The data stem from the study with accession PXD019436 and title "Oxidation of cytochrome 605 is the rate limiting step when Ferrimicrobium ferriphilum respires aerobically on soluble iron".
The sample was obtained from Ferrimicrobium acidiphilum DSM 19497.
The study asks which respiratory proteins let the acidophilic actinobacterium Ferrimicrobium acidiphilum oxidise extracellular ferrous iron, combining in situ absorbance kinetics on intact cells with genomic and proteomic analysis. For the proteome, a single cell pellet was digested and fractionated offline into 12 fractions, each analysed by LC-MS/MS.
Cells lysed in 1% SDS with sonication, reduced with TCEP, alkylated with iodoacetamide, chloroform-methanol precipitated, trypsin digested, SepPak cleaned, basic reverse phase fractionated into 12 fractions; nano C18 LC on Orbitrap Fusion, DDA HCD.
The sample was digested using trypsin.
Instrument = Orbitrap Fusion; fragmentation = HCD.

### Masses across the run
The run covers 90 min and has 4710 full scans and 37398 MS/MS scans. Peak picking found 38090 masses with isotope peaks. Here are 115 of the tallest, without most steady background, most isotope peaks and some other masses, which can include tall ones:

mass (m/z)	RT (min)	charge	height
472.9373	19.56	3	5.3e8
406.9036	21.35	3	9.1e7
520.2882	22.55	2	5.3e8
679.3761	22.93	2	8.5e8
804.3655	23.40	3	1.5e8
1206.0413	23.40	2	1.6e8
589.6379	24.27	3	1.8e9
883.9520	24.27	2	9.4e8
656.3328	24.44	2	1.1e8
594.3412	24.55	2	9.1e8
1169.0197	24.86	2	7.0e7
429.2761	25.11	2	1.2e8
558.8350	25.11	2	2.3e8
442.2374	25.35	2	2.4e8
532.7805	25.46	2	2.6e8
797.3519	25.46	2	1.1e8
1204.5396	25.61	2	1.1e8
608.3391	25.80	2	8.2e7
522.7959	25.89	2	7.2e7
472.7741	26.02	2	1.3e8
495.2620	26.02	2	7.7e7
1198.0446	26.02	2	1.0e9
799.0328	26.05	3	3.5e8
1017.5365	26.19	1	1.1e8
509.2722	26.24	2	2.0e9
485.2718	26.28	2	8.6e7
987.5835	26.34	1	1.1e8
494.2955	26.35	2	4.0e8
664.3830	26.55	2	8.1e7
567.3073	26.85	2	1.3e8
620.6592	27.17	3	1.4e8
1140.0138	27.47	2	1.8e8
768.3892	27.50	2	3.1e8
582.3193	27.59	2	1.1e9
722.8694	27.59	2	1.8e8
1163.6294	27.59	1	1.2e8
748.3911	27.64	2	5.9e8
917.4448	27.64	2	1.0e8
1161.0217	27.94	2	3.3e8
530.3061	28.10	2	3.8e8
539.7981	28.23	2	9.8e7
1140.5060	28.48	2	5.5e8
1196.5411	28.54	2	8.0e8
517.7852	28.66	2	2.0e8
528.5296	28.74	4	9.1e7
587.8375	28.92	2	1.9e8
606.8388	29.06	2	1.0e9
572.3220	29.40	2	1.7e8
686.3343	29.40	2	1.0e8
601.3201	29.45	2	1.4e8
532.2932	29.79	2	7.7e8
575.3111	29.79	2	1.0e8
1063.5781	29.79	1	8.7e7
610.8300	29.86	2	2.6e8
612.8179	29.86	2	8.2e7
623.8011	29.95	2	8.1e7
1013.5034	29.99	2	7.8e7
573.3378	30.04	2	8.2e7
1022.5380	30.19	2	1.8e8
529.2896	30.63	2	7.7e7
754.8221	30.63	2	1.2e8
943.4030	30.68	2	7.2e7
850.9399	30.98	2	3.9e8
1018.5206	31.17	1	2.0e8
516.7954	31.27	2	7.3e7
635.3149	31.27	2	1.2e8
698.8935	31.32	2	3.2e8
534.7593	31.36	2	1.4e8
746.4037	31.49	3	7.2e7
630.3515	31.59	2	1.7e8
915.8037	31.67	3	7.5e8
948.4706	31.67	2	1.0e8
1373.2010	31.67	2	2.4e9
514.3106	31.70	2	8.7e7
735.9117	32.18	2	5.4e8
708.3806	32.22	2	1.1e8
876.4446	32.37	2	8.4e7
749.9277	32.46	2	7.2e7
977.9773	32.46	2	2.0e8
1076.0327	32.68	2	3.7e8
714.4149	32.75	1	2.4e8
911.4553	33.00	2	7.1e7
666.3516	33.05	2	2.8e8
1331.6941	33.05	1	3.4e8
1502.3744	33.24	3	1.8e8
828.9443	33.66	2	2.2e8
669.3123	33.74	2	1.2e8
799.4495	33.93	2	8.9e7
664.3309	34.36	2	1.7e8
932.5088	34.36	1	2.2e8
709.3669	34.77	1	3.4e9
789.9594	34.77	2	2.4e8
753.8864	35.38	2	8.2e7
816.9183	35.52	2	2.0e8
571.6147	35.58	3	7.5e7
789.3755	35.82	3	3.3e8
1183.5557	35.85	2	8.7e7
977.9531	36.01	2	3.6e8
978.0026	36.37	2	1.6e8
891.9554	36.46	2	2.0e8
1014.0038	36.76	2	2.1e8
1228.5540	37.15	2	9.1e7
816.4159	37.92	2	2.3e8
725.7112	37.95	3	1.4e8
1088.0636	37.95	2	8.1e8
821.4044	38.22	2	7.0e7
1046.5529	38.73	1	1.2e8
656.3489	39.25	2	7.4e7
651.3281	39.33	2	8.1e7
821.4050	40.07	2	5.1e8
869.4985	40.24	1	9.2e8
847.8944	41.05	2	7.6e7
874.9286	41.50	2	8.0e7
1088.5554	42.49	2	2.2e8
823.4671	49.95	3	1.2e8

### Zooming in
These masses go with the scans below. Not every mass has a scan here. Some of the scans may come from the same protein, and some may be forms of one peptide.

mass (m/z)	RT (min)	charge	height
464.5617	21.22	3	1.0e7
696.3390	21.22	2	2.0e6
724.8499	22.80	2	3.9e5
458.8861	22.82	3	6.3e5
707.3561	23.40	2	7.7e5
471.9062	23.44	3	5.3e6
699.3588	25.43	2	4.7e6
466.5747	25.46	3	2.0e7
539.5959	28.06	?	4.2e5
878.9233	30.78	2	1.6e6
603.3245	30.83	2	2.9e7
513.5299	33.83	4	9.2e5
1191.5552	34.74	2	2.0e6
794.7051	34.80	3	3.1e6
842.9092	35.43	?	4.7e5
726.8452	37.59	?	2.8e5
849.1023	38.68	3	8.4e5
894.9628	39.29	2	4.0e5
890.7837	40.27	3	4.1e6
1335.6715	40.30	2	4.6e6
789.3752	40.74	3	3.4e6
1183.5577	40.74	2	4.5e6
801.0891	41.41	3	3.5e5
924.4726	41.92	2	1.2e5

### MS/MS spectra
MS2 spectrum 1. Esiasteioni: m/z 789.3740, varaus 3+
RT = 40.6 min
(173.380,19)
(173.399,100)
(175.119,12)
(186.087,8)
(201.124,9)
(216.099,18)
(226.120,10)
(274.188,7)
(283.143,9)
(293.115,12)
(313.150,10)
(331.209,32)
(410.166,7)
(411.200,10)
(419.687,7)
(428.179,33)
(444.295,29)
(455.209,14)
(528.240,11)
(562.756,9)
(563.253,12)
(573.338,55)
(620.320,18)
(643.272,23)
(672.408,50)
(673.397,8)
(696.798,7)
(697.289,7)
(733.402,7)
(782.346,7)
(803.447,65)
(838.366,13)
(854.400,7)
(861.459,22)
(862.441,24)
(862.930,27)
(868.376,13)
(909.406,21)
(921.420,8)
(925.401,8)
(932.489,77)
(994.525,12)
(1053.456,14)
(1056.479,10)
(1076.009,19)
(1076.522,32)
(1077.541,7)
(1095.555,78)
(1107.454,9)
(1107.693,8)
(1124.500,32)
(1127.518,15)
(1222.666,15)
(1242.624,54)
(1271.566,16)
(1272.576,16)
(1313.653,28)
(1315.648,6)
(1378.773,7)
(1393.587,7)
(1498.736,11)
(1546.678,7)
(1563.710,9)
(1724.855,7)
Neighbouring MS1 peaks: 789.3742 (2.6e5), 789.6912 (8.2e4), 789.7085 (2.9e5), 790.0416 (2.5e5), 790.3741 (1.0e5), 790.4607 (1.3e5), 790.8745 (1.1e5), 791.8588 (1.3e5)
Peak identities: {"175.119": "y_1 +R", "274.188": "y_2 +V", "331.209": "y_3 +G", "444.295": "y_4 +L", "573.338": "y_5 +E", "672.408": "y_6 +V", "803.447": "y_7 +M", "932.489": "y_8 +E", "1095.555": "y_9 +Y", "1242.624": "y_10 +F", "1313.653": "y_11 +A", "1498.736": "y_13 +GQ", "862.441": "y_15 2+ +PQ", "1076.009": "y_19 2+", "216.099": "b_2 +TN", "313.150": "b_3 +P", "528.240": "b_5 +NT", "643.272": "b_6 +D", "868.376": "b_8 +PQ", "925.401": "b_9 +G", "1053.456": "b_10 +Q", "1124.500": "b_11 +A", "1271.566": "b_12 +F", "1077.541": "y_9-H2O", "410.166": "b_4-NH3", "186.087": "internal QG", "226.120": "internal PQ", "293.115": "internal YE", "411.200": "internal PQGQ", "428.179": "internal PNTD", "1272.576": "b_12 13C"}
Best candidate: TNPNTDPQGQAFYEMVELGVR
Reliability: high, 99%

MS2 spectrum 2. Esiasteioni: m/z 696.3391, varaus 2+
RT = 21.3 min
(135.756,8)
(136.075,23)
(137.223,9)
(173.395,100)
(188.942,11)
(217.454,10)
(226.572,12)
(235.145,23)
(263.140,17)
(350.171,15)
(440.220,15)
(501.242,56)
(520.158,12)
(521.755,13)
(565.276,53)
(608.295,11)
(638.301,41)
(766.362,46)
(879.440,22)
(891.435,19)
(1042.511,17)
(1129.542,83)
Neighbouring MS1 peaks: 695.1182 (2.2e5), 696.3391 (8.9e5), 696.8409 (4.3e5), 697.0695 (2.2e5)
Peak identities: {"501.242": "y_4", "638.301": "y_5 +H", "766.362": "y_6 +Q", "879.440": "y_7 +L", "440.220": "y_7 2+", "1042.511": "y_8 +Y", "521.755": "y_8 2+", "1129.542": "y_9 +S", "565.276": "y_9 2+", "263.140": "b_2 +YV", "350.171": "b_3 +S", "891.435": "b_7", "235.145": "a_2", "136.075": "imm. Y"}
Best candidate: YVSYLQHPNDR
Reliability: high, 99%

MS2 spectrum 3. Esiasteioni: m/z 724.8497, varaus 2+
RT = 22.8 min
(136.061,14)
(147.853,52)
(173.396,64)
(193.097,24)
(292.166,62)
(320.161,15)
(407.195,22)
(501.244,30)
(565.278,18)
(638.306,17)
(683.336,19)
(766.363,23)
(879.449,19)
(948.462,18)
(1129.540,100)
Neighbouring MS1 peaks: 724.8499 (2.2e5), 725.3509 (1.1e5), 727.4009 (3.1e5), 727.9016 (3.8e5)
Against scan 2, this peptide measures about 57.02 Da heavier. Shared peaks include that scan's y_4, y_5, y_6, y_7, y_9 and y_9 2+. Shifted by that mass: that scan's b_2 to 320.161, b_3 to 407.195, b_7 to 948.462.
Peak identities: {"501.244": "y_4", "638.306": "y_5 +H", "766.363": "y_6 +Q", "879.449": "y_7 +L", "1129.540": "y_9 +SY", "565.278": "y_9 2+", "320.161": "b_2 +(+57.02)-YV", "407.195": "b_3 +S", "683.336": "b_5 +YL", "948.462": "b_7 +QH", "193.097": "a_1", "292.166": "a_2"}
Best candidate: (+57.02)-YVSYLQHPNDR
Reliability: low, 60%

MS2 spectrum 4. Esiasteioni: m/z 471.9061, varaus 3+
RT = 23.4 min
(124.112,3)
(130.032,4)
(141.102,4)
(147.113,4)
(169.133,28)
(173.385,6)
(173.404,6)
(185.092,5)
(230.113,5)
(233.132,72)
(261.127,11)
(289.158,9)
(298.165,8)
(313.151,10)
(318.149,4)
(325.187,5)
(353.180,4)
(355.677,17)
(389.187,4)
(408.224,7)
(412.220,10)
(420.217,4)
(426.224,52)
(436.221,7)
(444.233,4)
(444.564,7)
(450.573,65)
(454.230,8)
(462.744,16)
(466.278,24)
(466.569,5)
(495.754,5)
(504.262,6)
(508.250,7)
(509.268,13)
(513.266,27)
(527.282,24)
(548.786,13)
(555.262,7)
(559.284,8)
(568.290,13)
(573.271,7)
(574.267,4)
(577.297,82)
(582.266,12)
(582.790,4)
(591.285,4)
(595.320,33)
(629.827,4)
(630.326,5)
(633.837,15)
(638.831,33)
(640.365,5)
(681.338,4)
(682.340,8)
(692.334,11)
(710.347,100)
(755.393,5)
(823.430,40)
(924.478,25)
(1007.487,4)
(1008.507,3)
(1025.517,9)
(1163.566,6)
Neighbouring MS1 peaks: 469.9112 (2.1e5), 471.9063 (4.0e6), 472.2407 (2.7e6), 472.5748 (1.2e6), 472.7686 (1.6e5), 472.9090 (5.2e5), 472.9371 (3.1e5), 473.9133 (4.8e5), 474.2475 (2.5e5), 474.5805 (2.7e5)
Peak identities: {"147.113": "y_1 +K", "466.278": "y_3 +YR", "595.320": "y_4 +E", "298.165": "y_4 2+", "710.347": "y_5 +D", "355.677": "y_5 2+", "823.430": "y_6 +L", "412.220": "y_6 2+", "924.478": "y_7 +T", "462.744": "y_7 2+", "1025.517": "y_8 +T", "513.266": "y_8 2+", "548.786": "y_9 2+ +A", "577.297": "y_10 2+ +G", "633.837": "y_11 2+ +I", "261.127": "b_2 +M(+15.99)I", "318.149": "b_3 +G", "389.187": "b_4 +A", "591.285": "b_6 +TT", "289.158": "y_4-H2O 2+", "692.334": "y_5-H2O", "454.230": "y_7-NH3 2+", "1008.507": "y_8-NH3", "504.262": "y_8-H2O 2+", "568.290": "y_10-H2O 2+", "325.187": "b_4-CH4SO", "527.282": "b_6-CH4SO", "573.271": "b_6-H2O", "640.365": "b_7-CH4SO", "755.393": "b_8-CH4SO", "233.132": "a_2", "450.573": "parent-CH4SO 3+", "230.113": "internal GAT"}
Best candidate: M(+15.99)IGATTLDEYRK
Reliability: high, 99%

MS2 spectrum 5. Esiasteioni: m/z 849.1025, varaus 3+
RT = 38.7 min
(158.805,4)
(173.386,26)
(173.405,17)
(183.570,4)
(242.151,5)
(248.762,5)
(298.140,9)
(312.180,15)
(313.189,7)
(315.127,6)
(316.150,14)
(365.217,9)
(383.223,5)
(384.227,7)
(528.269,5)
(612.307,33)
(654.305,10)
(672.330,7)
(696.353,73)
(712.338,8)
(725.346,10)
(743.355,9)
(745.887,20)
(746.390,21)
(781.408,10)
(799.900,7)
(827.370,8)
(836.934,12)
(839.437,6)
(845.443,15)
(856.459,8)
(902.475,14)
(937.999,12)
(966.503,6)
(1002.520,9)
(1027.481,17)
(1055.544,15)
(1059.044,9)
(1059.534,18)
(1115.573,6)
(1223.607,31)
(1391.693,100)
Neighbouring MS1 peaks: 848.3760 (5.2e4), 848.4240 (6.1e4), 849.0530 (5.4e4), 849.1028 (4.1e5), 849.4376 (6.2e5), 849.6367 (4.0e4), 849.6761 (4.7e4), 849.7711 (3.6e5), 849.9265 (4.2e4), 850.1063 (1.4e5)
Peak identities: {"312.180": "y_2 +HR", "712.338": "y_6", "827.370": "y_7 +D", "1027.481": "y_9 +SI", "1223.607": "y_11 +PV", "612.307": "y_11 2+", "1391.693": "y_13 +PA", "696.353": "y_13 2+", "745.887": "y_14 2+ +V", "781.408": "y_15 2+ +A", "845.443": "y_16 2+ +Q", "1059.044": "y_20 2+", "1115.573": "y_21 2+ +I", "316.150": "b_3 +ESV", "672.330": "b_6 +INE", "743.355": "b_7 +A", "856.459": "b_8 +I", "1055.544": "b_10 +QA", "836.934": "y_16-NH3 2+", "298.140": "b_3-H2O", "654.305": "b_6-H2O", "725.346": "b_7-H2O", "966.503": "b_9-H2O", "242.151": "internal IQ", "313.189": "internal AIQ", "365.217": "internal VPAP", "384.227": "internal AIQA", "746.390": "y_14 2+ 13C"}
Best candidate: ESVINEAIQAVPAPVSIDVADDHR
Reliability: high, 99%

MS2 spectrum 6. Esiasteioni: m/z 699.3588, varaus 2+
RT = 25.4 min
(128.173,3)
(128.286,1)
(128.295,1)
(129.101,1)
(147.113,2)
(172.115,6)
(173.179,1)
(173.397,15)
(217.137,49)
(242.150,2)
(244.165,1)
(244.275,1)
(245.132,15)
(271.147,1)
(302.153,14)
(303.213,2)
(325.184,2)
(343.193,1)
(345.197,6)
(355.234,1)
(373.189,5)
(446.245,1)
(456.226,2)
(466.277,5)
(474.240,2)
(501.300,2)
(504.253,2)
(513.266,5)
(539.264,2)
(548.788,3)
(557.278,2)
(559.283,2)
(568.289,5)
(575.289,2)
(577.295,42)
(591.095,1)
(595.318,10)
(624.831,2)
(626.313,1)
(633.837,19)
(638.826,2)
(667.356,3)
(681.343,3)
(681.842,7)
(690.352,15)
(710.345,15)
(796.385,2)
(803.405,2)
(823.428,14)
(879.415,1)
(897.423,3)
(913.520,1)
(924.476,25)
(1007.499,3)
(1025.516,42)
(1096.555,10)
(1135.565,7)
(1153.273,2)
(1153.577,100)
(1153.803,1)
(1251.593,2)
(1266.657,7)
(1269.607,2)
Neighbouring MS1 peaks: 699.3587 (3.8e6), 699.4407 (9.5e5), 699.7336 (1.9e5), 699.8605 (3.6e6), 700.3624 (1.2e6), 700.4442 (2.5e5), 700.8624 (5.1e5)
Relative to scan 4, this peptide measures about 15.99 Da lighter. Shared peaks include scan 4's y_5, y_6, y_7, y_8, y_8 2+, y_9 2+, y_10 2+ and y_11 2+. Moved by the same mass: that scan's b_2 to 245.132, b_3 to 302.153, b_4 to 373.189, b_6 to 575.289.
Peak identities: {"147.113": "y_1 +K", "303.213": "y_2 +R", "466.277": "y_3 +Y", "595.318": "y_4 +E", "710.345": "y_5 +D", "823.428": "y_6 +L", "924.476": "y_7 +T", "1025.516": "y_8 +T", "513.266": "y_8 2+", "1096.555": "y_9 +A", "548.788": "y_9 2+", "1153.577": "y_10 +G", "577.295": "y_10 2+", "1266.657": "y_11 +I", "633.837": "y_11 2+", "245.132": "b_2 +MI", "302.153": "b_3 +G", "373.189": "b_4 +A", "474.240": "b_5 +T", "575.289": "b_6 +T", "1251.593": "b_11", "129.101": "y_1-H2O", "1135.565": "y_10-H2O", "568.289": "y_10-H2O 2+", "624.831": "y_11-H2O 2+", "456.226": "b_5-H2O", "557.278": "b_6-H2O", "217.137": "a_2", "345.197": "a_4", "446.245": "a_5", "690.352": "parent-H2O 2+", "242.150": "internal IGA"}
Best candidate: MIGATTLDEYRK
Reliability: high, 99%

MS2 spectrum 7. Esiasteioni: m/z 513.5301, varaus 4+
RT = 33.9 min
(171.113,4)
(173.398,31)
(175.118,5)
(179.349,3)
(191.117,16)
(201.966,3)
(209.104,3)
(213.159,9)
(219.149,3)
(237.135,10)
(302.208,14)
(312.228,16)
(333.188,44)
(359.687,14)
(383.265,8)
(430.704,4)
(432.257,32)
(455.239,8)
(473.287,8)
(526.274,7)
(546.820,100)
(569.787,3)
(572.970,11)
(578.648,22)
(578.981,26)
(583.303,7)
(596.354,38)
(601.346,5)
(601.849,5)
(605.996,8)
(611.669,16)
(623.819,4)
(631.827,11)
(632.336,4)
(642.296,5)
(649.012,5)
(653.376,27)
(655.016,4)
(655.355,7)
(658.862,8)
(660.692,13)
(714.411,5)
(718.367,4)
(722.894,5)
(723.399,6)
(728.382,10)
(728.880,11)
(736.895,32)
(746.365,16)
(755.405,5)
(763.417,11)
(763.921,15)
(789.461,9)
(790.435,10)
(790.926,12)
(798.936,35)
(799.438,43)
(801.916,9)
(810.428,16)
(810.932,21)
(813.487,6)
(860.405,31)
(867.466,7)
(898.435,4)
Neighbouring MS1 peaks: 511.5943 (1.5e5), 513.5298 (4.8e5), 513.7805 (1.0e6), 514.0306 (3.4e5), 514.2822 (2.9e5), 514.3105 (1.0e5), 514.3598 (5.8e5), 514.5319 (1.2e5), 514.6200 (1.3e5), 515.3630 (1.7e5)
Peak identities: {"175.118": "y_1 +R", "333.188": "y_3 +GT", "432.257": "y_4 +V", "789.461": "y_7 +PIF", "473.287": "y_8 2+ +R", "546.820": "y_9 2+ +F", "596.354": "y_10 2+ +V", "653.376": "y_11 2+ +N", "763.417": "y_13 2+ +GY", "798.936": "y_14 2+ +A", "867.466": "y_15 2+ +H", "578.648": "y_15 3+", "611.669": "y_16 3+ +V", "660.692": "y_17 3+ +F", "455.239": "b_4", "526.274": "b_5 +A", "583.303": "b_6 +G", "746.365": "b_7 +Y", "860.405": "b_8 +N", "430.704": "b_8 2+", "631.827": "b_11 2+ +VFR", "736.895": "b_13 2+ +PI", "810.428": "b_14 2+ +F", "728.382": "b_13-NH3 2+", "801.916": "b_14-NH3 2+", "191.117": "a_2", "718.367": "a_7", "209.104": "internal HA", "237.135": "internal VH", "578.981": "y_15 3+ 13C", "728.880": "b_13-NH3 2+ 13C", "763.921": "y_13 2+ 13C", "799.438": "y_14 2+ 13C", "810.932": "b_14 2+ 13C"}
Best candidate: AFVHAGYNVFRPIFVGTR
Reliability: high, 99%

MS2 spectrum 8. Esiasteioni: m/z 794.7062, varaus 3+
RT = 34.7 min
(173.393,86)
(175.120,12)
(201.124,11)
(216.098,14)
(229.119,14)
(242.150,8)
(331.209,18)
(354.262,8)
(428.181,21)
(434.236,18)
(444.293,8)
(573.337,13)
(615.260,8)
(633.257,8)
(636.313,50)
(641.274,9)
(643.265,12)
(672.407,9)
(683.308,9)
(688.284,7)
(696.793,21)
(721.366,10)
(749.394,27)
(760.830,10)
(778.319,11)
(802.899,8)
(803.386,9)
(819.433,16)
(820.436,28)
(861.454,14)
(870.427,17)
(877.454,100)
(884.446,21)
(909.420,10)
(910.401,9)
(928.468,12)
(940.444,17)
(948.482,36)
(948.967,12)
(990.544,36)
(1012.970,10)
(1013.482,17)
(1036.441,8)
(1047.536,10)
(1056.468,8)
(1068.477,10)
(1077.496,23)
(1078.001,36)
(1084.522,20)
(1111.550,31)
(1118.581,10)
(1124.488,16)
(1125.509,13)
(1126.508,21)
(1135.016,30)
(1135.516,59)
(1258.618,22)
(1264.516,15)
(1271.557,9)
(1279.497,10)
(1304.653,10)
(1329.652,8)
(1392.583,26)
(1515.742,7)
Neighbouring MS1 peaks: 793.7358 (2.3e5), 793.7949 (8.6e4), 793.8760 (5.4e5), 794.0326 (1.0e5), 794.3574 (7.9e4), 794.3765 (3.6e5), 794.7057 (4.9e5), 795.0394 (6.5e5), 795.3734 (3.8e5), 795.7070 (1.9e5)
Compared with scan 1, the neutral mass is about 16.00 Da heavier. Shared peaks include scan 1's b_6, b_11, b_12, y_1, y_3, y_4, y_5 and y_6. Moved by the same mass: that scan's y_7 to 819.433, y_8 to 948.482, y_9 to 1111.550, y_10 to 1258.618, y_11 to 1329.652.
Peak identities: {"175.120": "y_1 +R", "331.209": "y_3 +GV", "444.293": "y_4 +L", "573.337": "y_5 +E", "672.407": "y_6 +V", "819.433": "y_7 +M(+15.99)", "948.482": "y_8 +E", "1111.550": "y_9 +Y", "1258.618": "y_10 +F", "1329.652": "y_11 +A", "870.427": "y_15 2+", "216.098": "b_2 +TN", "643.265": "b_6", "1124.488": "b_11", "1271.557": "b_12 +F", "1036.441": "b_10-NH3", "428.181": "internal PNTD"}
Best candidate: TNPNTDPQGQAFYEM(+15.99)VELGVR
Reliability: high, 99%

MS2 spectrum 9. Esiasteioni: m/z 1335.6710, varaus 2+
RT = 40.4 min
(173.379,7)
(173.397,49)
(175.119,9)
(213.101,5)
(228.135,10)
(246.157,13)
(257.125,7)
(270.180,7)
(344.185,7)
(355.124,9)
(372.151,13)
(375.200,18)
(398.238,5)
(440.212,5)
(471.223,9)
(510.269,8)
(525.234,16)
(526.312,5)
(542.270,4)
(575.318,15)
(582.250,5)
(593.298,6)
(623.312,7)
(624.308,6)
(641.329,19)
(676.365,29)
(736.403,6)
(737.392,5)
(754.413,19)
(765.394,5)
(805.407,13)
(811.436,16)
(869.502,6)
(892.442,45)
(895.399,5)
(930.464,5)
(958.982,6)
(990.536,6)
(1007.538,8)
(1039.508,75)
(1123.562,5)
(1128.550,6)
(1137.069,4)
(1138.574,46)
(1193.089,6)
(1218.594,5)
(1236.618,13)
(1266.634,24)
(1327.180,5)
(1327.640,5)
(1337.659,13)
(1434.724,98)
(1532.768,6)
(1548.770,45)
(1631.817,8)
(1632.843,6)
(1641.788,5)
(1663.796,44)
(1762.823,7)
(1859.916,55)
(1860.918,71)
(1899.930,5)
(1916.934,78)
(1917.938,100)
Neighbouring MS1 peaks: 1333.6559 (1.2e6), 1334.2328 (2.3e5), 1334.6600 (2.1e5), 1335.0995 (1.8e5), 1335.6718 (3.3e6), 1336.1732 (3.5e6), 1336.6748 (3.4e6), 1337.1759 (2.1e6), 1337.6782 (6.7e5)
Peak identities: {"175.119": "y_1 +R", "246.157": "y_2 +A", "375.200": "y_3 +E", "575.318": "y_5 +SL", "676.365": "y_6 +T", "805.407": "y_7 +E", "892.442": "y_8 +S", "1039.508": "y_9 +F", "1138.574": "y_10 +V", "1266.634": "y_11 +Q", "1337.659": "y_12 +A", "1434.724": "y_13 +P", "1548.770": "y_14 +N", "1663.796": "y_15 +D", "1859.916": "y_17 +PV", "930.464": "y_17 2+", "1916.934": "y_18 +G", "958.982": "y_18 2+", "1137.069": "y_21 2+ +QDL", "270.180": "b_3 +GLV", "398.238": "b_4 +Q", "641.329": "b_6 +QD", "754.413": "b_7 +L", "811.436": "b_8 +G", "1007.538": "b_10 +PV", "1236.618": "b_12 +DN", "1532.768": "b_15 +PAQ", "1631.817": "b_16 +V", "1899.930": "y_18-NH3", "1128.550": "y_21-NH3 2+", "623.312": "b_6-H2O", "624.308": "b_6-NH3", "736.403": "b_7-H2O", "737.392": "b_7-NH3", "990.536": "b_10-NH3", "1218.594": "b_12-H2O", "1327.180": "parent-NH3 2+", "228.135": "internal VQ", "257.125": "internal QQ", "372.151": "internal QQD", "471.223": "internal VQQD", "1860.918": "y_17 13C", "1917.938": "y_18 13C"}
Best candidate: GLVQQDLGPVDNPAQVFSETSLEAR
Reliability: high, 99%

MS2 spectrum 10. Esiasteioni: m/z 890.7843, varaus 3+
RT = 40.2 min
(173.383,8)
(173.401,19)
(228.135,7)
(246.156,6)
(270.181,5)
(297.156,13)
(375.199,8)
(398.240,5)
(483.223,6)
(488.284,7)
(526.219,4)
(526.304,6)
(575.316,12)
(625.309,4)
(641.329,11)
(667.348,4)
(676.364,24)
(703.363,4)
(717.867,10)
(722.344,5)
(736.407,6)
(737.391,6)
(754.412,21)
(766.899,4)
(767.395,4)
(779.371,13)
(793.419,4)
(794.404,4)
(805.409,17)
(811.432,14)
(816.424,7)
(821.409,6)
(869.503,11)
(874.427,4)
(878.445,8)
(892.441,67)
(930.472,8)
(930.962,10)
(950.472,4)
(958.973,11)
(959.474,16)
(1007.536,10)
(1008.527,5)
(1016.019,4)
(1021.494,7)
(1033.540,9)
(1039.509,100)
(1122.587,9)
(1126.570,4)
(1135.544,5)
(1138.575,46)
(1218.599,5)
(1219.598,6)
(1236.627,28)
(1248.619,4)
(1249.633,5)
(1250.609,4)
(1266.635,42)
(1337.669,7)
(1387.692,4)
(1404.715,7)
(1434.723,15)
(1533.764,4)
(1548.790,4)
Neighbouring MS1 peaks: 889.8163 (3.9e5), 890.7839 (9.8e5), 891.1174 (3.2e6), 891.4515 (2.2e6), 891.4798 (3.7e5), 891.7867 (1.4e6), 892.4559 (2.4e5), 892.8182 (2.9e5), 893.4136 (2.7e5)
The same neutral mass as scan 9, in a different charge state and at about the same time. The peaks in common include that scan's y_7, y_8, y_9, y_10, y_11, y_12, y_13 and y_18 2+.
Peak identities: {"246.156": "y_2 +AR", "375.199": "y_3 +E", "488.284": "y_4 +L", "575.316": "y_5 +S", "676.364": "y_6 +T", "805.409": "y_7 +E", "892.441": "y_8 +S", "1039.509": "y_9 +F", "1138.575": "y_10 +V", "1266.635": "y_11 +Q", "1337.669": "y_12 +A", "1434.723": "y_13 +P", "717.867": "y_13 2+", "958.973": "y_18 2+", "270.181": "b_3 +GLV", "398.240": "b_4 +Q", "526.304": "b_5 +Q", "641.329": "b_6 +D", "754.412": "b_7 +L", "811.432": "b_8 +G", "1122.587": "b_11 +PVD", "1236.627": "b_12 +N", "1404.715": "b_14 +PA", "874.427": "y_8-H2O", "1021.494": "y_9-H2O", "1248.619": "y_11-H2O", "625.309": "y_11-NH3 2+", "736.407": "b_7-H2O", "737.391": "b_7-NH3", "793.419": "b_8-H2O", "794.404": "b_8-NH3", "1219.598": "b_12-NH3", "1387.692": "b_14-NH3", "228.135": "internal VQ", "297.156": "internal PAQ", "959.474": "y_18 2+ 13C", "1249.633": "y_11-H2O 13C"}
Best candidate: GLVQQDLGPVDNPAQVFSETSLEAR
Reliability: high, 99%

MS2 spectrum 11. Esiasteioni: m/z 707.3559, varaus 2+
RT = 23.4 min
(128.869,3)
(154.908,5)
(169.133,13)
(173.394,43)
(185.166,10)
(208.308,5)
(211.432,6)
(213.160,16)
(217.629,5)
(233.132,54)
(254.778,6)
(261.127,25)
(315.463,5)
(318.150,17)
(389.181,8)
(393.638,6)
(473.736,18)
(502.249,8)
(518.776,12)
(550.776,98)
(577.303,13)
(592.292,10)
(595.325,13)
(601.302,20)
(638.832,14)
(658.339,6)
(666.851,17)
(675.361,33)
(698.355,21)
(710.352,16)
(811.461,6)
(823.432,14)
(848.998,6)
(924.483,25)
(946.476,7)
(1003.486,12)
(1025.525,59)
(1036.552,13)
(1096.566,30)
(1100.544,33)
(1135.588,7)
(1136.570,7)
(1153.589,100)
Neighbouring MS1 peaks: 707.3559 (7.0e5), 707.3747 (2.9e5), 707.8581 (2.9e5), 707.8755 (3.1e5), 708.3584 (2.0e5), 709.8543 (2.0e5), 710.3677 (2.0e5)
The same neutral mass as scan 4, at another charge and at about the same time. Recurring here: that scan's b_3, b_4, y_4, y_5, y_6, y_7, y_8 and y_10 2+.
Peak identities: {"595.325": "y_4", "710.352": "y_5 +D", "823.432": "y_6 +L", "924.483": "y_7 +T", "1025.525": "y_8 +T", "1096.566": "y_9 +A", "1153.589": "y_10 +G", "577.303": "y_10 2+", "261.127": "b_2 +M(+15.99)I", "318.150": "b_3 +G", "389.181": "b_4 +A", "1135.588": "y_10-H2O", "1136.570": "y_10-NH3", "233.132": "a_2", "675.361": "parent-CH4SO 2+", "698.355": "parent-H2O 2+"}
Best candidate: M(+15.99)IGATTLDEYRK
Reliability: high, 99%

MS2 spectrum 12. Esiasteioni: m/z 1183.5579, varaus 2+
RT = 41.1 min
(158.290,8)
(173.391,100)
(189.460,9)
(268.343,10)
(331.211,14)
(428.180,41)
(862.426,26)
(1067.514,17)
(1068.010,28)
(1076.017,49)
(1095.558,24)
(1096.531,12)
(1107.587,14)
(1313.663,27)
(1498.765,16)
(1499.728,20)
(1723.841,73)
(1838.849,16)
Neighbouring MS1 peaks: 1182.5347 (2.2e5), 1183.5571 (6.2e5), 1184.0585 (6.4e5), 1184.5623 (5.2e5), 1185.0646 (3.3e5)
Same neutral mass as scan 1, at another charge and at about the same time. Recurring here: scan 1's y_3, y_9, y_11, y_13, y_15 2+ and y_19 2+.
Peak identities: {"331.211": "y_3 +GVR", "1095.558": "y_9", "1313.663": "y_11 +AF", "1498.765": "y_13 +GQ", "1723.841": "y_15 +PQ", "862.426": "y_15 2+", "1838.849": "y_16 +D", "1076.017": "y_19 2+ +PNT", "1067.514": "y_19-NH3 2+", "428.180": "internal PNTD", "1068.010": "y_19-NH3 2+ 13C"}
Best candidate: TNPNTDPQGQAFYEMVELGVR
Reliability: fairly high, 90%

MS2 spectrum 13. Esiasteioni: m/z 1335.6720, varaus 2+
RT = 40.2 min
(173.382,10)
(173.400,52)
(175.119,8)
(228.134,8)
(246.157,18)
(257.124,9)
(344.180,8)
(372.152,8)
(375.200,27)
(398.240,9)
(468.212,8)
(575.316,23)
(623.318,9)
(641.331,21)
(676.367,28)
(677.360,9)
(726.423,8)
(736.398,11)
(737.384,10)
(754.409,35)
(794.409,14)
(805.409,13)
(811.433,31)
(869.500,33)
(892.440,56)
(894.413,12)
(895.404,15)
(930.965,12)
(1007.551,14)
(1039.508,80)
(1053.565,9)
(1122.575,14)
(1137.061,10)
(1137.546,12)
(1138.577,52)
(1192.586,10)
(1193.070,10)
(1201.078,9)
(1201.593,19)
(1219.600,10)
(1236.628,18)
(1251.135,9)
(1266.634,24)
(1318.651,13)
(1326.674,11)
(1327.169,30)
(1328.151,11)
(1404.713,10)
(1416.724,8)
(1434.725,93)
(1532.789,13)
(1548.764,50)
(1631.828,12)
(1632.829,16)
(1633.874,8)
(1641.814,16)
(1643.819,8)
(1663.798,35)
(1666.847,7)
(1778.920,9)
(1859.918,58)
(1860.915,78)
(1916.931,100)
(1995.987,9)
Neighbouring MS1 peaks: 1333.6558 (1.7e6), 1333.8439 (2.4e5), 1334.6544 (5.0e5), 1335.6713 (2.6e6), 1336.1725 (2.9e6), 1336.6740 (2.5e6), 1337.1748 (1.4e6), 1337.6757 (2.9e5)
Same neutral mass as scan 10, in a different charge state and at about the same time. Recurring here: that scan's y_5, y_6, y_7, y_8, y_9, y_10, y_11 and y_13.
Peak identities: {"175.119": "y_1 +R", "246.157": "y_2 +A", "375.200": "y_3 +E", "575.316": "y_5 +SL", "676.367": "y_6 +T", "805.409": "y_7 +E", "892.440": "y_8 +S", "1039.508": "y_9 +F", "1138.577": "y_10 +V", "1266.634": "y_11 +Q", "1434.725": "y_13 +PA", "1548.764": "y_14 +N", "1663.798": "y_15 +D", "1859.918": "y_17 +PV", "1916.931": "y_18 +G", "1137.061": "y_21 2+ +QDL", "1201.078": "y_22 2+ +Q", "398.240": "b_4", "641.331": "b_6 +QD", "754.409": "b_7 +L", "811.433": "b_8 +G", "1007.551": "b_10 +PV", "1122.575": "b_11 +D", "1236.628": "b_12 +N", "1404.713": "b_14 +PA", "1532.789": "b_15 +Q", "1631.828": "b_16 +V", "1778.920": "b_17 +F", "1416.724": "y_13-H2O", "1192.586": "y_22-NH3 2+", "623.318": "b_6-H2O", "736.398": "b_7-H2O", "737.384": "b_7-NH3", "794.409": "b_8-NH3", "1219.600": "b_12-NH3", "1326.674": "parent-H2O 2+", "1327.169": "parent-NH3 2+", "228.134": "internal VQ", "257.124": "internal QQ", "372.152": "internal QQD", "1632.829": "b_16 13C", "1860.915": "y_17 13C"}
Best candidate: GLVQQDLGPVDNPAQVFSETSLEAR
Reliability: high, 99%

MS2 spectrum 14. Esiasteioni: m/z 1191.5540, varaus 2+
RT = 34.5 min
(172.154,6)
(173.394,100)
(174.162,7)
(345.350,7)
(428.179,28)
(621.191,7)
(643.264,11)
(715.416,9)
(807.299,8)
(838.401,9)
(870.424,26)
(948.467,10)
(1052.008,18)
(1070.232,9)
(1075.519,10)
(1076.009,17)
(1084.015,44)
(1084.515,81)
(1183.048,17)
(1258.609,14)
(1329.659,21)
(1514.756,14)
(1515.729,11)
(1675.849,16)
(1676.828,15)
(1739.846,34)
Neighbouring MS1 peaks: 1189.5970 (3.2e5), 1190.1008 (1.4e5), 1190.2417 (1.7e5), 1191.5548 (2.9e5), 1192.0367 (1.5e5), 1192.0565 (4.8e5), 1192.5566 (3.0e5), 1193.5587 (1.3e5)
Same neutral mass as scan 8, at another charge and at about the same time. The peaks in common include scan 8's b_6, y_8, y_10, y_11 and y_15 2+.
Peak identities: {"948.467": "y_8", "1258.609": "y_10 +FY", "1329.659": "y_11 +A", "1514.756": "y_13 +GQ", "1739.846": "y_15 +PQ", "870.424": "y_15 2+", "1084.015": "y_19 2+", "643.264": "b_6", "1675.849": "y_15-CH4SO", "1052.008": "y_19-CH4SO 2+", "1183.048": "parent-NH3 2+", "428.179": "internal PNTD", "1084.515": "y_19 2+ 13C"}
Best candidate: TNPNTDPQGQAFYEM(+15.99)VELGVR
Reliability: fairly high, 90%

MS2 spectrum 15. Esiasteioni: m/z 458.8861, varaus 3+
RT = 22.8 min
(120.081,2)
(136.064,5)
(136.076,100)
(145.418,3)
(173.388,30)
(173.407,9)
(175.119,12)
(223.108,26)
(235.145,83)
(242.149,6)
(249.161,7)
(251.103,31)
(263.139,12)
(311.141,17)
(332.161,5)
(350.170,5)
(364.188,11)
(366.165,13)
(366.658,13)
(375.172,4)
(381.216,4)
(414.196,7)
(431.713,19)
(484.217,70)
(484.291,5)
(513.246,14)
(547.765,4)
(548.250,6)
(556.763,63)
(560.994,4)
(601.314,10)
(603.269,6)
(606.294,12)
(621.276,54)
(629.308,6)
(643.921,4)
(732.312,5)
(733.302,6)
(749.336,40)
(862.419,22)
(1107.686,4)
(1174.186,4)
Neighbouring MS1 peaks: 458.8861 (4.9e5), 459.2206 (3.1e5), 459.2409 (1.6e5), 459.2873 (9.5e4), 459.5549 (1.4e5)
Against scan 2, this peptide measures about 17.03 Da lighter. Shared peaks include that scan's b_2 and b_3. Shifted by that mass, divided by the ion's charge: that scan's y_4 to 484.217, y_5 to 621.276, y_6 to 749.336, y_7 to 862.419, y_7 2+ to 431.713.
Peak identities: {"175.119": "y_1 +R", "484.217": "y_4 +PN(-17.03)D", "621.276": "y_5 +H", "311.141": "y_5 2+", "749.336": "y_6 +Q", "375.172": "y_6 2+", "862.419": "y_7 +L", "431.713": "y_7 2+", "513.246": "y_8 2+ +Y", "556.763": "y_9 2+ +S", "606.294": "y_10 2+ +V", "263.139": "b_2 +YV", "350.170": "b_3 +S", "603.269": "y_5-H2O", "732.312": "y_6-NH3", "366.165": "y_6-H2O 2+", "366.658": "y_6-NH3 2+", "548.250": "y_9-NH3 2+", "332.161": "b_3-H2O", "235.145": "a_2", "223.108": "internal SY-CO", "242.149": "internal LQ", "251.103": "internal SY", "364.188": "internal SYL", "136.076": "imm. Y"}
Best candidate: YVSYLQHPN(-17.03)DR
Reliability: medium, 70%

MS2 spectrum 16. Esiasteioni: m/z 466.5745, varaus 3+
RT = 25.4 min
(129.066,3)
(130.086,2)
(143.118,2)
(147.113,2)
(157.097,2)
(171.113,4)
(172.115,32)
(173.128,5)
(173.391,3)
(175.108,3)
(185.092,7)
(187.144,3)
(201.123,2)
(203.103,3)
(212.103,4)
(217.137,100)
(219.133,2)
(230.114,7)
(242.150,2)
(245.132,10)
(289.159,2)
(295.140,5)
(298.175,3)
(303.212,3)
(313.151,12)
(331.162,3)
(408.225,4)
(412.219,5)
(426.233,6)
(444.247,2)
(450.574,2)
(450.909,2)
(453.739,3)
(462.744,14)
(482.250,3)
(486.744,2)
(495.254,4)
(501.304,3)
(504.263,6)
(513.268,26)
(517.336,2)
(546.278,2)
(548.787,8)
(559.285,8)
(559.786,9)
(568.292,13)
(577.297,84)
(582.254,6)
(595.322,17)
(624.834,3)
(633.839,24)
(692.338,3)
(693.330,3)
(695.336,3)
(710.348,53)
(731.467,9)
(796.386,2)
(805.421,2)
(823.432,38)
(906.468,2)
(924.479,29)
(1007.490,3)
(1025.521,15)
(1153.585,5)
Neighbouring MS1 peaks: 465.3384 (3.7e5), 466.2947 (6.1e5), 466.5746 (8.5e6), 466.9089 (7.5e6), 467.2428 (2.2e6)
Same neutral mass as scan 6, at another charge and at about the same time. Shared peaks include that scan's y_6, y_7, y_8, y_8 2+, y_9 2+, y_10, y_10 2+ and y_11 2+.
Peak identities: {"147.113": "y_1 +K", "303.212": "y_2 +R", "595.322": "y_4 +EY", "710.348": "y_5 +D", "823.432": "y_6 +L", "412.219": "y_6 2+", "924.479": "y_7 +T", "462.744": "y_7 2+", "1025.521": "y_8 +T", "513.268": "y_8 2+", "548.787": "y_9 2+ +A", "1153.585": "y_10 +G", "577.297": "y_10 2+", "633.839": "y_11 2+ +I", "245.132": "b_2 +MI", "130.086": "y_1-NH3", "289.159": "y_4-H2O 2+", "692.338": "y_5-H2O", "805.421": "y_6-H2O", "906.468": "y_7-H2O", "453.739": "y_7-H2O 2+", "504.263": "y_8-H2O 2+", "568.292": "y_10-H2O 2+", "624.834": "y_11-H2O 2+", "217.137": "a_2", "129.066": "internal GA", "143.118": "internal IG-CO", "171.113": "internal IG", "175.108": "internal TT-CO", "185.092": "internal TT-H2O", "203.103": "internal TT", "212.103": "internal GAT-H2O", "230.114": "internal GAT", "242.150": "internal IGA", "331.162": "internal GATT"}
Best candidate: MIGATTLDEYRK
Reliability: high, 99%

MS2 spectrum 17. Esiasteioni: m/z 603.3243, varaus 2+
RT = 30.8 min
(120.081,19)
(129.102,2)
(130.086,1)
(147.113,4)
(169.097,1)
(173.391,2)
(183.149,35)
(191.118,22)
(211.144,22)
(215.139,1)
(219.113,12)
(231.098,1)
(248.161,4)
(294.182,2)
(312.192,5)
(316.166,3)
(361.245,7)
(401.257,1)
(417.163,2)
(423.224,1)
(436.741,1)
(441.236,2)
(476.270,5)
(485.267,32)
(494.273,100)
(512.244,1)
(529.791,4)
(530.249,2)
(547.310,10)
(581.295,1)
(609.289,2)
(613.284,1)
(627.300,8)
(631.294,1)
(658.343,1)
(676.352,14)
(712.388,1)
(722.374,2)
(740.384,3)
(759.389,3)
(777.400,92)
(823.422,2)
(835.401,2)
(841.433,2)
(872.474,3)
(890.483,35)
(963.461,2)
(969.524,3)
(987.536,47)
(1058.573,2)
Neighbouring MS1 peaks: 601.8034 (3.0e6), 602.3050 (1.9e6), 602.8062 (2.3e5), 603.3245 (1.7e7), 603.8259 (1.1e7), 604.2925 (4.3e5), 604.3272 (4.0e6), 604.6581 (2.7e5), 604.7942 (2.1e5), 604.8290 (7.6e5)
Peak identities: {"147.113": "y_1 +K", "248.161": "y_2 +T", "361.245": "y_3 +L", "476.270": "y_4 +D", "547.310": "y_5 +A", "676.352": "y_6 +E", "777.400": "y_7 +T", "890.483": "y_8 +L", "987.536": "y_9 +P", "494.273": "y_9 2+", "1058.573": "y_10 +A", "529.791": "y_10 2+", "219.113": "b_2 +FA", "316.166": "b_3 +P", "129.102": "y_1-H2O", "130.086": "y_1-NH3", "658.343": "y_6-H2O", "759.389": "y_7-H2O", "872.474": "y_8-H2O", "436.741": "y_8-H2O 2+", "969.524": "y_9-H2O", "485.267": "y_9-H2O 2+", "191.118": "a_2", "169.097": "internal AP", "183.149": "internal PL-CO", "211.144": "internal PL", "215.139": "internal LT", "231.098": "internal TE", "294.182": "internal PLT-H2O", "312.192": "internal PLT", "417.163": "internal TEAD", "441.236": "internal PLTE", "627.300": "internal PLTEAD", "120.081": "imm. F"}
Best candidate: FAPLTEADLTK
Reliability: high, 99%

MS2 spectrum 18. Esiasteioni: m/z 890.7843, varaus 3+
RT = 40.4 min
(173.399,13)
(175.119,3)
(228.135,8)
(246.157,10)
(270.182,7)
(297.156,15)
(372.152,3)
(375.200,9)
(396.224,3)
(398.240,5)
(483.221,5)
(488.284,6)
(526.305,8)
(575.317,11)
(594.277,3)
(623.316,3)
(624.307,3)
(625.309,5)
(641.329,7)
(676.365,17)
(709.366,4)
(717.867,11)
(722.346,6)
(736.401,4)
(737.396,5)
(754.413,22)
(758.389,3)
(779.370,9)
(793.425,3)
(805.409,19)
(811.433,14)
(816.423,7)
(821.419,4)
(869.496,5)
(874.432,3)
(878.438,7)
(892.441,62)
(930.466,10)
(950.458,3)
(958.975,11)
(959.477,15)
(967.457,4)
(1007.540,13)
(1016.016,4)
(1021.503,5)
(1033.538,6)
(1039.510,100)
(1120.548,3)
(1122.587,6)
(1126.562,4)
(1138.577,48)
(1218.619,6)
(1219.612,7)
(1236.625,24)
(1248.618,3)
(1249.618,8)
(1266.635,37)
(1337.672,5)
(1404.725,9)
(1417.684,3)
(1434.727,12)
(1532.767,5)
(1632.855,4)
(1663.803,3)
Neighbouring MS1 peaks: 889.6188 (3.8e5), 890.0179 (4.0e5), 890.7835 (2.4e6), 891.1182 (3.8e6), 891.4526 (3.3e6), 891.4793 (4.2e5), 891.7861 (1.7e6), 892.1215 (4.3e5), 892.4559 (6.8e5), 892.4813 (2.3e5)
Same precursor as scan 10 and at about the same time. The peaks in common include scan 10's y_8, y_9, y_10, y_11, y_12, y_13, y_13 2+ and y_18 2+.
Peak identities: {"175.119": "y_1 +R", "246.157": "y_2 +A", "375.200": "y_3 +E", "488.284": "y_4 +L", "575.317": "y_5 +S", "676.365": "y_6 +T", "805.409": "y_7 +E", "892.441": "y_8 +S", "1039.510": "y_9 +F", "1138.577": "y_10 +V", "1266.635": "y_11 +Q", "1337.672": "y_12 +A", "1434.727": "y_13 +P", "717.867": "y_13 2+", "1663.803": "y_15 +DN", "930.466": "y_17 2+ +PV", "958.975": "y_18 2+ +G", "270.182": "b_3 +GLV", "398.240": "b_4 +Q", "526.305": "b_5 +Q", "641.329": "b_6 +D", "754.413": "b_7 +L", "811.433": "b_8 +G", "1122.587": "b_11 +PVD", "1236.625": "b_12 +N", "1404.725": "b_14 +PA", "1532.767": "b_15 +Q", "874.432": "y_8-H2O", "1021.503": "y_9-H2O", "1248.618": "y_11-H2O", "1249.618": "y_11-NH3", "625.309": "y_11-NH3 2+", "950.458": "y_18-NH3 2+", "623.316": "b_6-H2O", "624.307": "b_6-NH3", "736.401": "b_7-H2O", "793.425": "b_8-H2O", "1218.619": "b_12-H2O", "228.135": "internal VQ", "297.156": "internal PAQ", "372.152": "internal QQD", "396.224": "internal PAQV", "959.477": "y_18 2+ 13C", "1219.612": "b_12-H2O 13C"}
Best candidate: GLVQQDLGPVDNPAQVFSETSLEAR
Reliability: high, 99%

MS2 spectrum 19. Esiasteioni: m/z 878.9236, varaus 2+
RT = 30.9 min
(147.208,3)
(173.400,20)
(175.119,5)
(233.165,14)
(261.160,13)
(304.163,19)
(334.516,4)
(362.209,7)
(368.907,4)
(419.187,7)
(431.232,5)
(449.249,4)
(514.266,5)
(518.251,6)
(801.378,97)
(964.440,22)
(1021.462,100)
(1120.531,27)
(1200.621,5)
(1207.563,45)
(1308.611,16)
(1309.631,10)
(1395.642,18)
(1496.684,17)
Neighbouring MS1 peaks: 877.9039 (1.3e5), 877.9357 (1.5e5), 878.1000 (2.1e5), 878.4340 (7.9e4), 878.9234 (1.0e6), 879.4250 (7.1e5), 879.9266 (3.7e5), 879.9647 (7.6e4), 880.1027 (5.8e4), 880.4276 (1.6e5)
Peak identities: {"175.119": "y_1 +R", "304.163": "y_2 +E", "419.187": "y_3 +D", "801.378": "y_7", "964.440": "y_8 +Y", "1021.462": "y_9 +G", "1120.531": "y_10 +V", "1207.563": "y_11 +S", "1308.611": "y_12 +T", "1395.642": "y_13 +S", "1496.684": "y_14 +T", "261.160": "b_2 +FL", "362.209": "b_3 +T", "431.232": "b_4-H2O", "233.165": "a_2"}
Best candidate: FLTSTSVGYPGEVDER
Reliability: high, 99%

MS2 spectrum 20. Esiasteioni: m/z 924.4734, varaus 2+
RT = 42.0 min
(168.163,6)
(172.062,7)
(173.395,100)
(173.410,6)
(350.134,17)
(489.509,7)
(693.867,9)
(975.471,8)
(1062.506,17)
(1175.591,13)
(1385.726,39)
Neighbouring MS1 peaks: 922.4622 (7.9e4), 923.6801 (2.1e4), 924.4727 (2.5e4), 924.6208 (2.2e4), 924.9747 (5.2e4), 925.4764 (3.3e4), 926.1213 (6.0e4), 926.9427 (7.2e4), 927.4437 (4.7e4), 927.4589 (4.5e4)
Peak identities: {"975.471": "y_8", "1062.506": "y_9 +S", "1175.591": "y_10 +L", "1385.726": "y_12 +PL", "350.134": "b_3 +YGQ(+0.98)"}
Best candidate: YGQ(+0.98)IPLLSQ(+0.98)QIEEATR
Reliability: low, 50%
Other candidates: YGQ(+0.98)IPLLSQQ(+0.98)IEEATR - low, 40%
The site of the modification is ambiguous.

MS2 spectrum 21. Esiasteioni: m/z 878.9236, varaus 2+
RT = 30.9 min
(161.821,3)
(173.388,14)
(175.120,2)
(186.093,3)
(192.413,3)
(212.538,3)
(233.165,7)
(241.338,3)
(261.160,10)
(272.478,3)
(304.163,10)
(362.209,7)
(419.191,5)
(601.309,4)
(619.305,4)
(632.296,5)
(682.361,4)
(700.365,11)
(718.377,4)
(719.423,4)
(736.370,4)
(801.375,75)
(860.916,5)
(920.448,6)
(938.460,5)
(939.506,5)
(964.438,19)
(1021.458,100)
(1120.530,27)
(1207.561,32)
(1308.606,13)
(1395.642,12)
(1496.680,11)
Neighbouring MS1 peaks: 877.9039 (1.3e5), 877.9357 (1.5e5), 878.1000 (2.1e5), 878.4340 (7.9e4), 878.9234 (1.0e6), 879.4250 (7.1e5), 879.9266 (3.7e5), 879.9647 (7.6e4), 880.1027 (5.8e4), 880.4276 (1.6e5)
Same precursor as scan 19 and at about the same time. Recurring here: that scan's y_7, y_8, y_9, y_10, y_11, y_12, y_13 and y_14.
Peak identities: {"175.120": "y_1 +R", "304.163": "y_2 +E", "419.191": "y_3 +D", "801.375": "y_7", "964.438": "y_8 +Y", "1021.458": "y_9 +G", "1120.530": "y_10 +V", "1207.561": "y_11 +S", "1308.606": "y_12 +T", "1395.642": "y_13 +S", "1496.680": "y_14 +T", "261.160": "b_2 +FL", "362.209": "b_3 +T", "619.305": "b_6-H2O", "718.377": "b_7-H2O", "938.460": "b_9-H2O", "233.165": "a_2"}
Best candidate: FLTSTSVGYPGEVDER
Reliability: high, 99%

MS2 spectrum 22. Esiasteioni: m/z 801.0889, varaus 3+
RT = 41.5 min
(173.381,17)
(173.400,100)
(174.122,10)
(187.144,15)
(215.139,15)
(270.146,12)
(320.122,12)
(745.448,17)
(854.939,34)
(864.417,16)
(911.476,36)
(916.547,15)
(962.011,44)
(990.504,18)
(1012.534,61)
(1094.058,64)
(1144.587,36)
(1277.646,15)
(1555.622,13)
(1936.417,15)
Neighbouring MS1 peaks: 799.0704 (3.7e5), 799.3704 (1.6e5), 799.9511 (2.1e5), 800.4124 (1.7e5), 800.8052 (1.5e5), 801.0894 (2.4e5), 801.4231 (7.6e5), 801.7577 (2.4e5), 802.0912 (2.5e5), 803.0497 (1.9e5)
Peak identities: {"854.939": "y_14 2+", "911.476": "y_15 2+ +I", "962.011": "y_16 2+ +T", "1012.534": "y_17 2+ +T", "1094.058": "y_18 2+ +Y", "1144.587": "y_19 2+ +T", "215.139": "b_2 +IT", "187.144": "a_2"}
Best candidate: ITYTTIQNWSSNVYNLVTKR
Reliability: fairly high, 90%

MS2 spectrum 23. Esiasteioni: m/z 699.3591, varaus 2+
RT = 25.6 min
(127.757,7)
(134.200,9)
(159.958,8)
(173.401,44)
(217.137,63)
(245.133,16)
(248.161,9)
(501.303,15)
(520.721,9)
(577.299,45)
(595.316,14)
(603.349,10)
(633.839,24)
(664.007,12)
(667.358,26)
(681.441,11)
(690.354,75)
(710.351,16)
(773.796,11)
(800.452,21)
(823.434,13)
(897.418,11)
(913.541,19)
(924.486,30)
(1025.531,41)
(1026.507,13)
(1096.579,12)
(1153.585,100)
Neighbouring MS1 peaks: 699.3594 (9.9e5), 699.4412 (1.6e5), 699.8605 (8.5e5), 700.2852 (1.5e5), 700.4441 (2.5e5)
Same precursor as scan 6 and at about the same time. Recurring here: that scan's y_5, y_6, y_7, y_8, y_9, y_10, y_10 2+ and y_11 2+.
Peak identities: {"595.316": "y_4", "710.351": "y_5 +D", "823.434": "y_6 +L", "924.486": "y_7 +T", "1025.531": "y_8 +T", "1096.579": "y_9 +A", "1153.585": "y_10 +G", "577.299": "y_10 2+", "633.839": "y_11 2+ +I", "245.133": "b_2 +MI", "217.137": "a_2", "690.354": "parent-H2O 2+"}
Best candidate: MIGATTLDEYRK
Reliability: high, 99%

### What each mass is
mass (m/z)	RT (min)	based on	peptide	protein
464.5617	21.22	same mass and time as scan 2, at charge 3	YVSYLQHPNDR	qcrC
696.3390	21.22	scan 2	YVSYLQHPNDR	qcrC
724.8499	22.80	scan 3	(+57.02)-YVSYLQHPNDR (uncertain)	qcrC, if the peptide is right
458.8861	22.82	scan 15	YVSYLQHPN(-17.03)DR (uncertain)	qcrC, if the peptide is right
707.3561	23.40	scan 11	M(+15.99)IGATTLDEYRK	clpB
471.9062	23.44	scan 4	M(+15.99)IGATTLDEYRK	clpB
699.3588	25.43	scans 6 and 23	MIGATTLDEYRK	clpB
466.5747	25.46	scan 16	MIGATTLDEYRK	clpB
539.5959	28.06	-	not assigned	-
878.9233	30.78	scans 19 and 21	FLTSTSVGYPGEVDER	ATPase family associated with various cellular activities (AAA) (A0A0D8FXS8)
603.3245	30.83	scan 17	FAPLTEADLTK	clpB
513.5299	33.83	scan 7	AFVHAGYNVFRPIFVGTR	Molybdate ABC transporter periplasmic substrate-binding protein (A0A0D8FQA8)
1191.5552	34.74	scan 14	TNPNTDPQGQAFYEM(+15.99)VELGVR	Molybdate ABC transporter periplasmic substrate-binding protein (A0A0D8FQA8)
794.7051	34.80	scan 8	TNPNTDPQGQAFYEM(+15.99)VELGVR	Molybdate ABC transporter periplasmic substrate-binding protein (A0A0D8FQA8)
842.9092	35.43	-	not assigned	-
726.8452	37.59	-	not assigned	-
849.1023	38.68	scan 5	ESVINEAIQAVPAPVSIDVADDHR	ATPase family associated with various cellular activities (AAA) (A0A0D8FXS8)
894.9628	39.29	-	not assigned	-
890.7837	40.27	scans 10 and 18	GLVQQDLGPVDNPAQVFSETSLEAR	Molybdate ABC transporter periplasmic substrate-binding protein (A0A0D8FQA8)
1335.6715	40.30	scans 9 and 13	GLVQQDLGPVDNPAQVFSETSLEAR	Molybdate ABC transporter periplasmic substrate-binding protein (A0A0D8FQA8)
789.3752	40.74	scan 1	TNPNTDPQGQAFYEMVELGVR	Molybdate ABC transporter periplasmic substrate-binding protein (A0A0D8FQA8)
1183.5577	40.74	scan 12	TNPNTDPQGQAFYEMVELGVR	Molybdate ABC transporter periplasmic substrate-binding protein (A0A0D8FQA8)
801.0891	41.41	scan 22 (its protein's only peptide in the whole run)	ITYTTIQNWSSNVYNLVTKR	sufB (rests on one peptide)
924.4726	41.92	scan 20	YGQ(+0.98)IPLLSQ(+0.98)QIEEATR (site uncertain)	clpB

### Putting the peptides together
- Scans 1, 7, 8, 9, 10, 12, 13, 14 and 18: 3 peptides of Molybdate ABC transporter periplasmic substrate-binding protein (FEAC_29540, A0A0D8FQA8). These scans cover residues 143-163, 170-194 and 283-300 of its 309 residues.
- Scans 4, 6, 11, 16, 17, 20 and 23: 3 peptides of Chaperone protein ClpB (clpB, A0A0D8FVV8). These scans cover residues 298-309, 491-506 and 733-743 of its 826 residues.
- Scans 5, 19 and 21: 2 peptides of ATPase family associated with various cellular activities (AAA) (FEAC_03280, A0A0D8FXS8). These scans cover residues 170-185 and 302-325 of its 325 residues.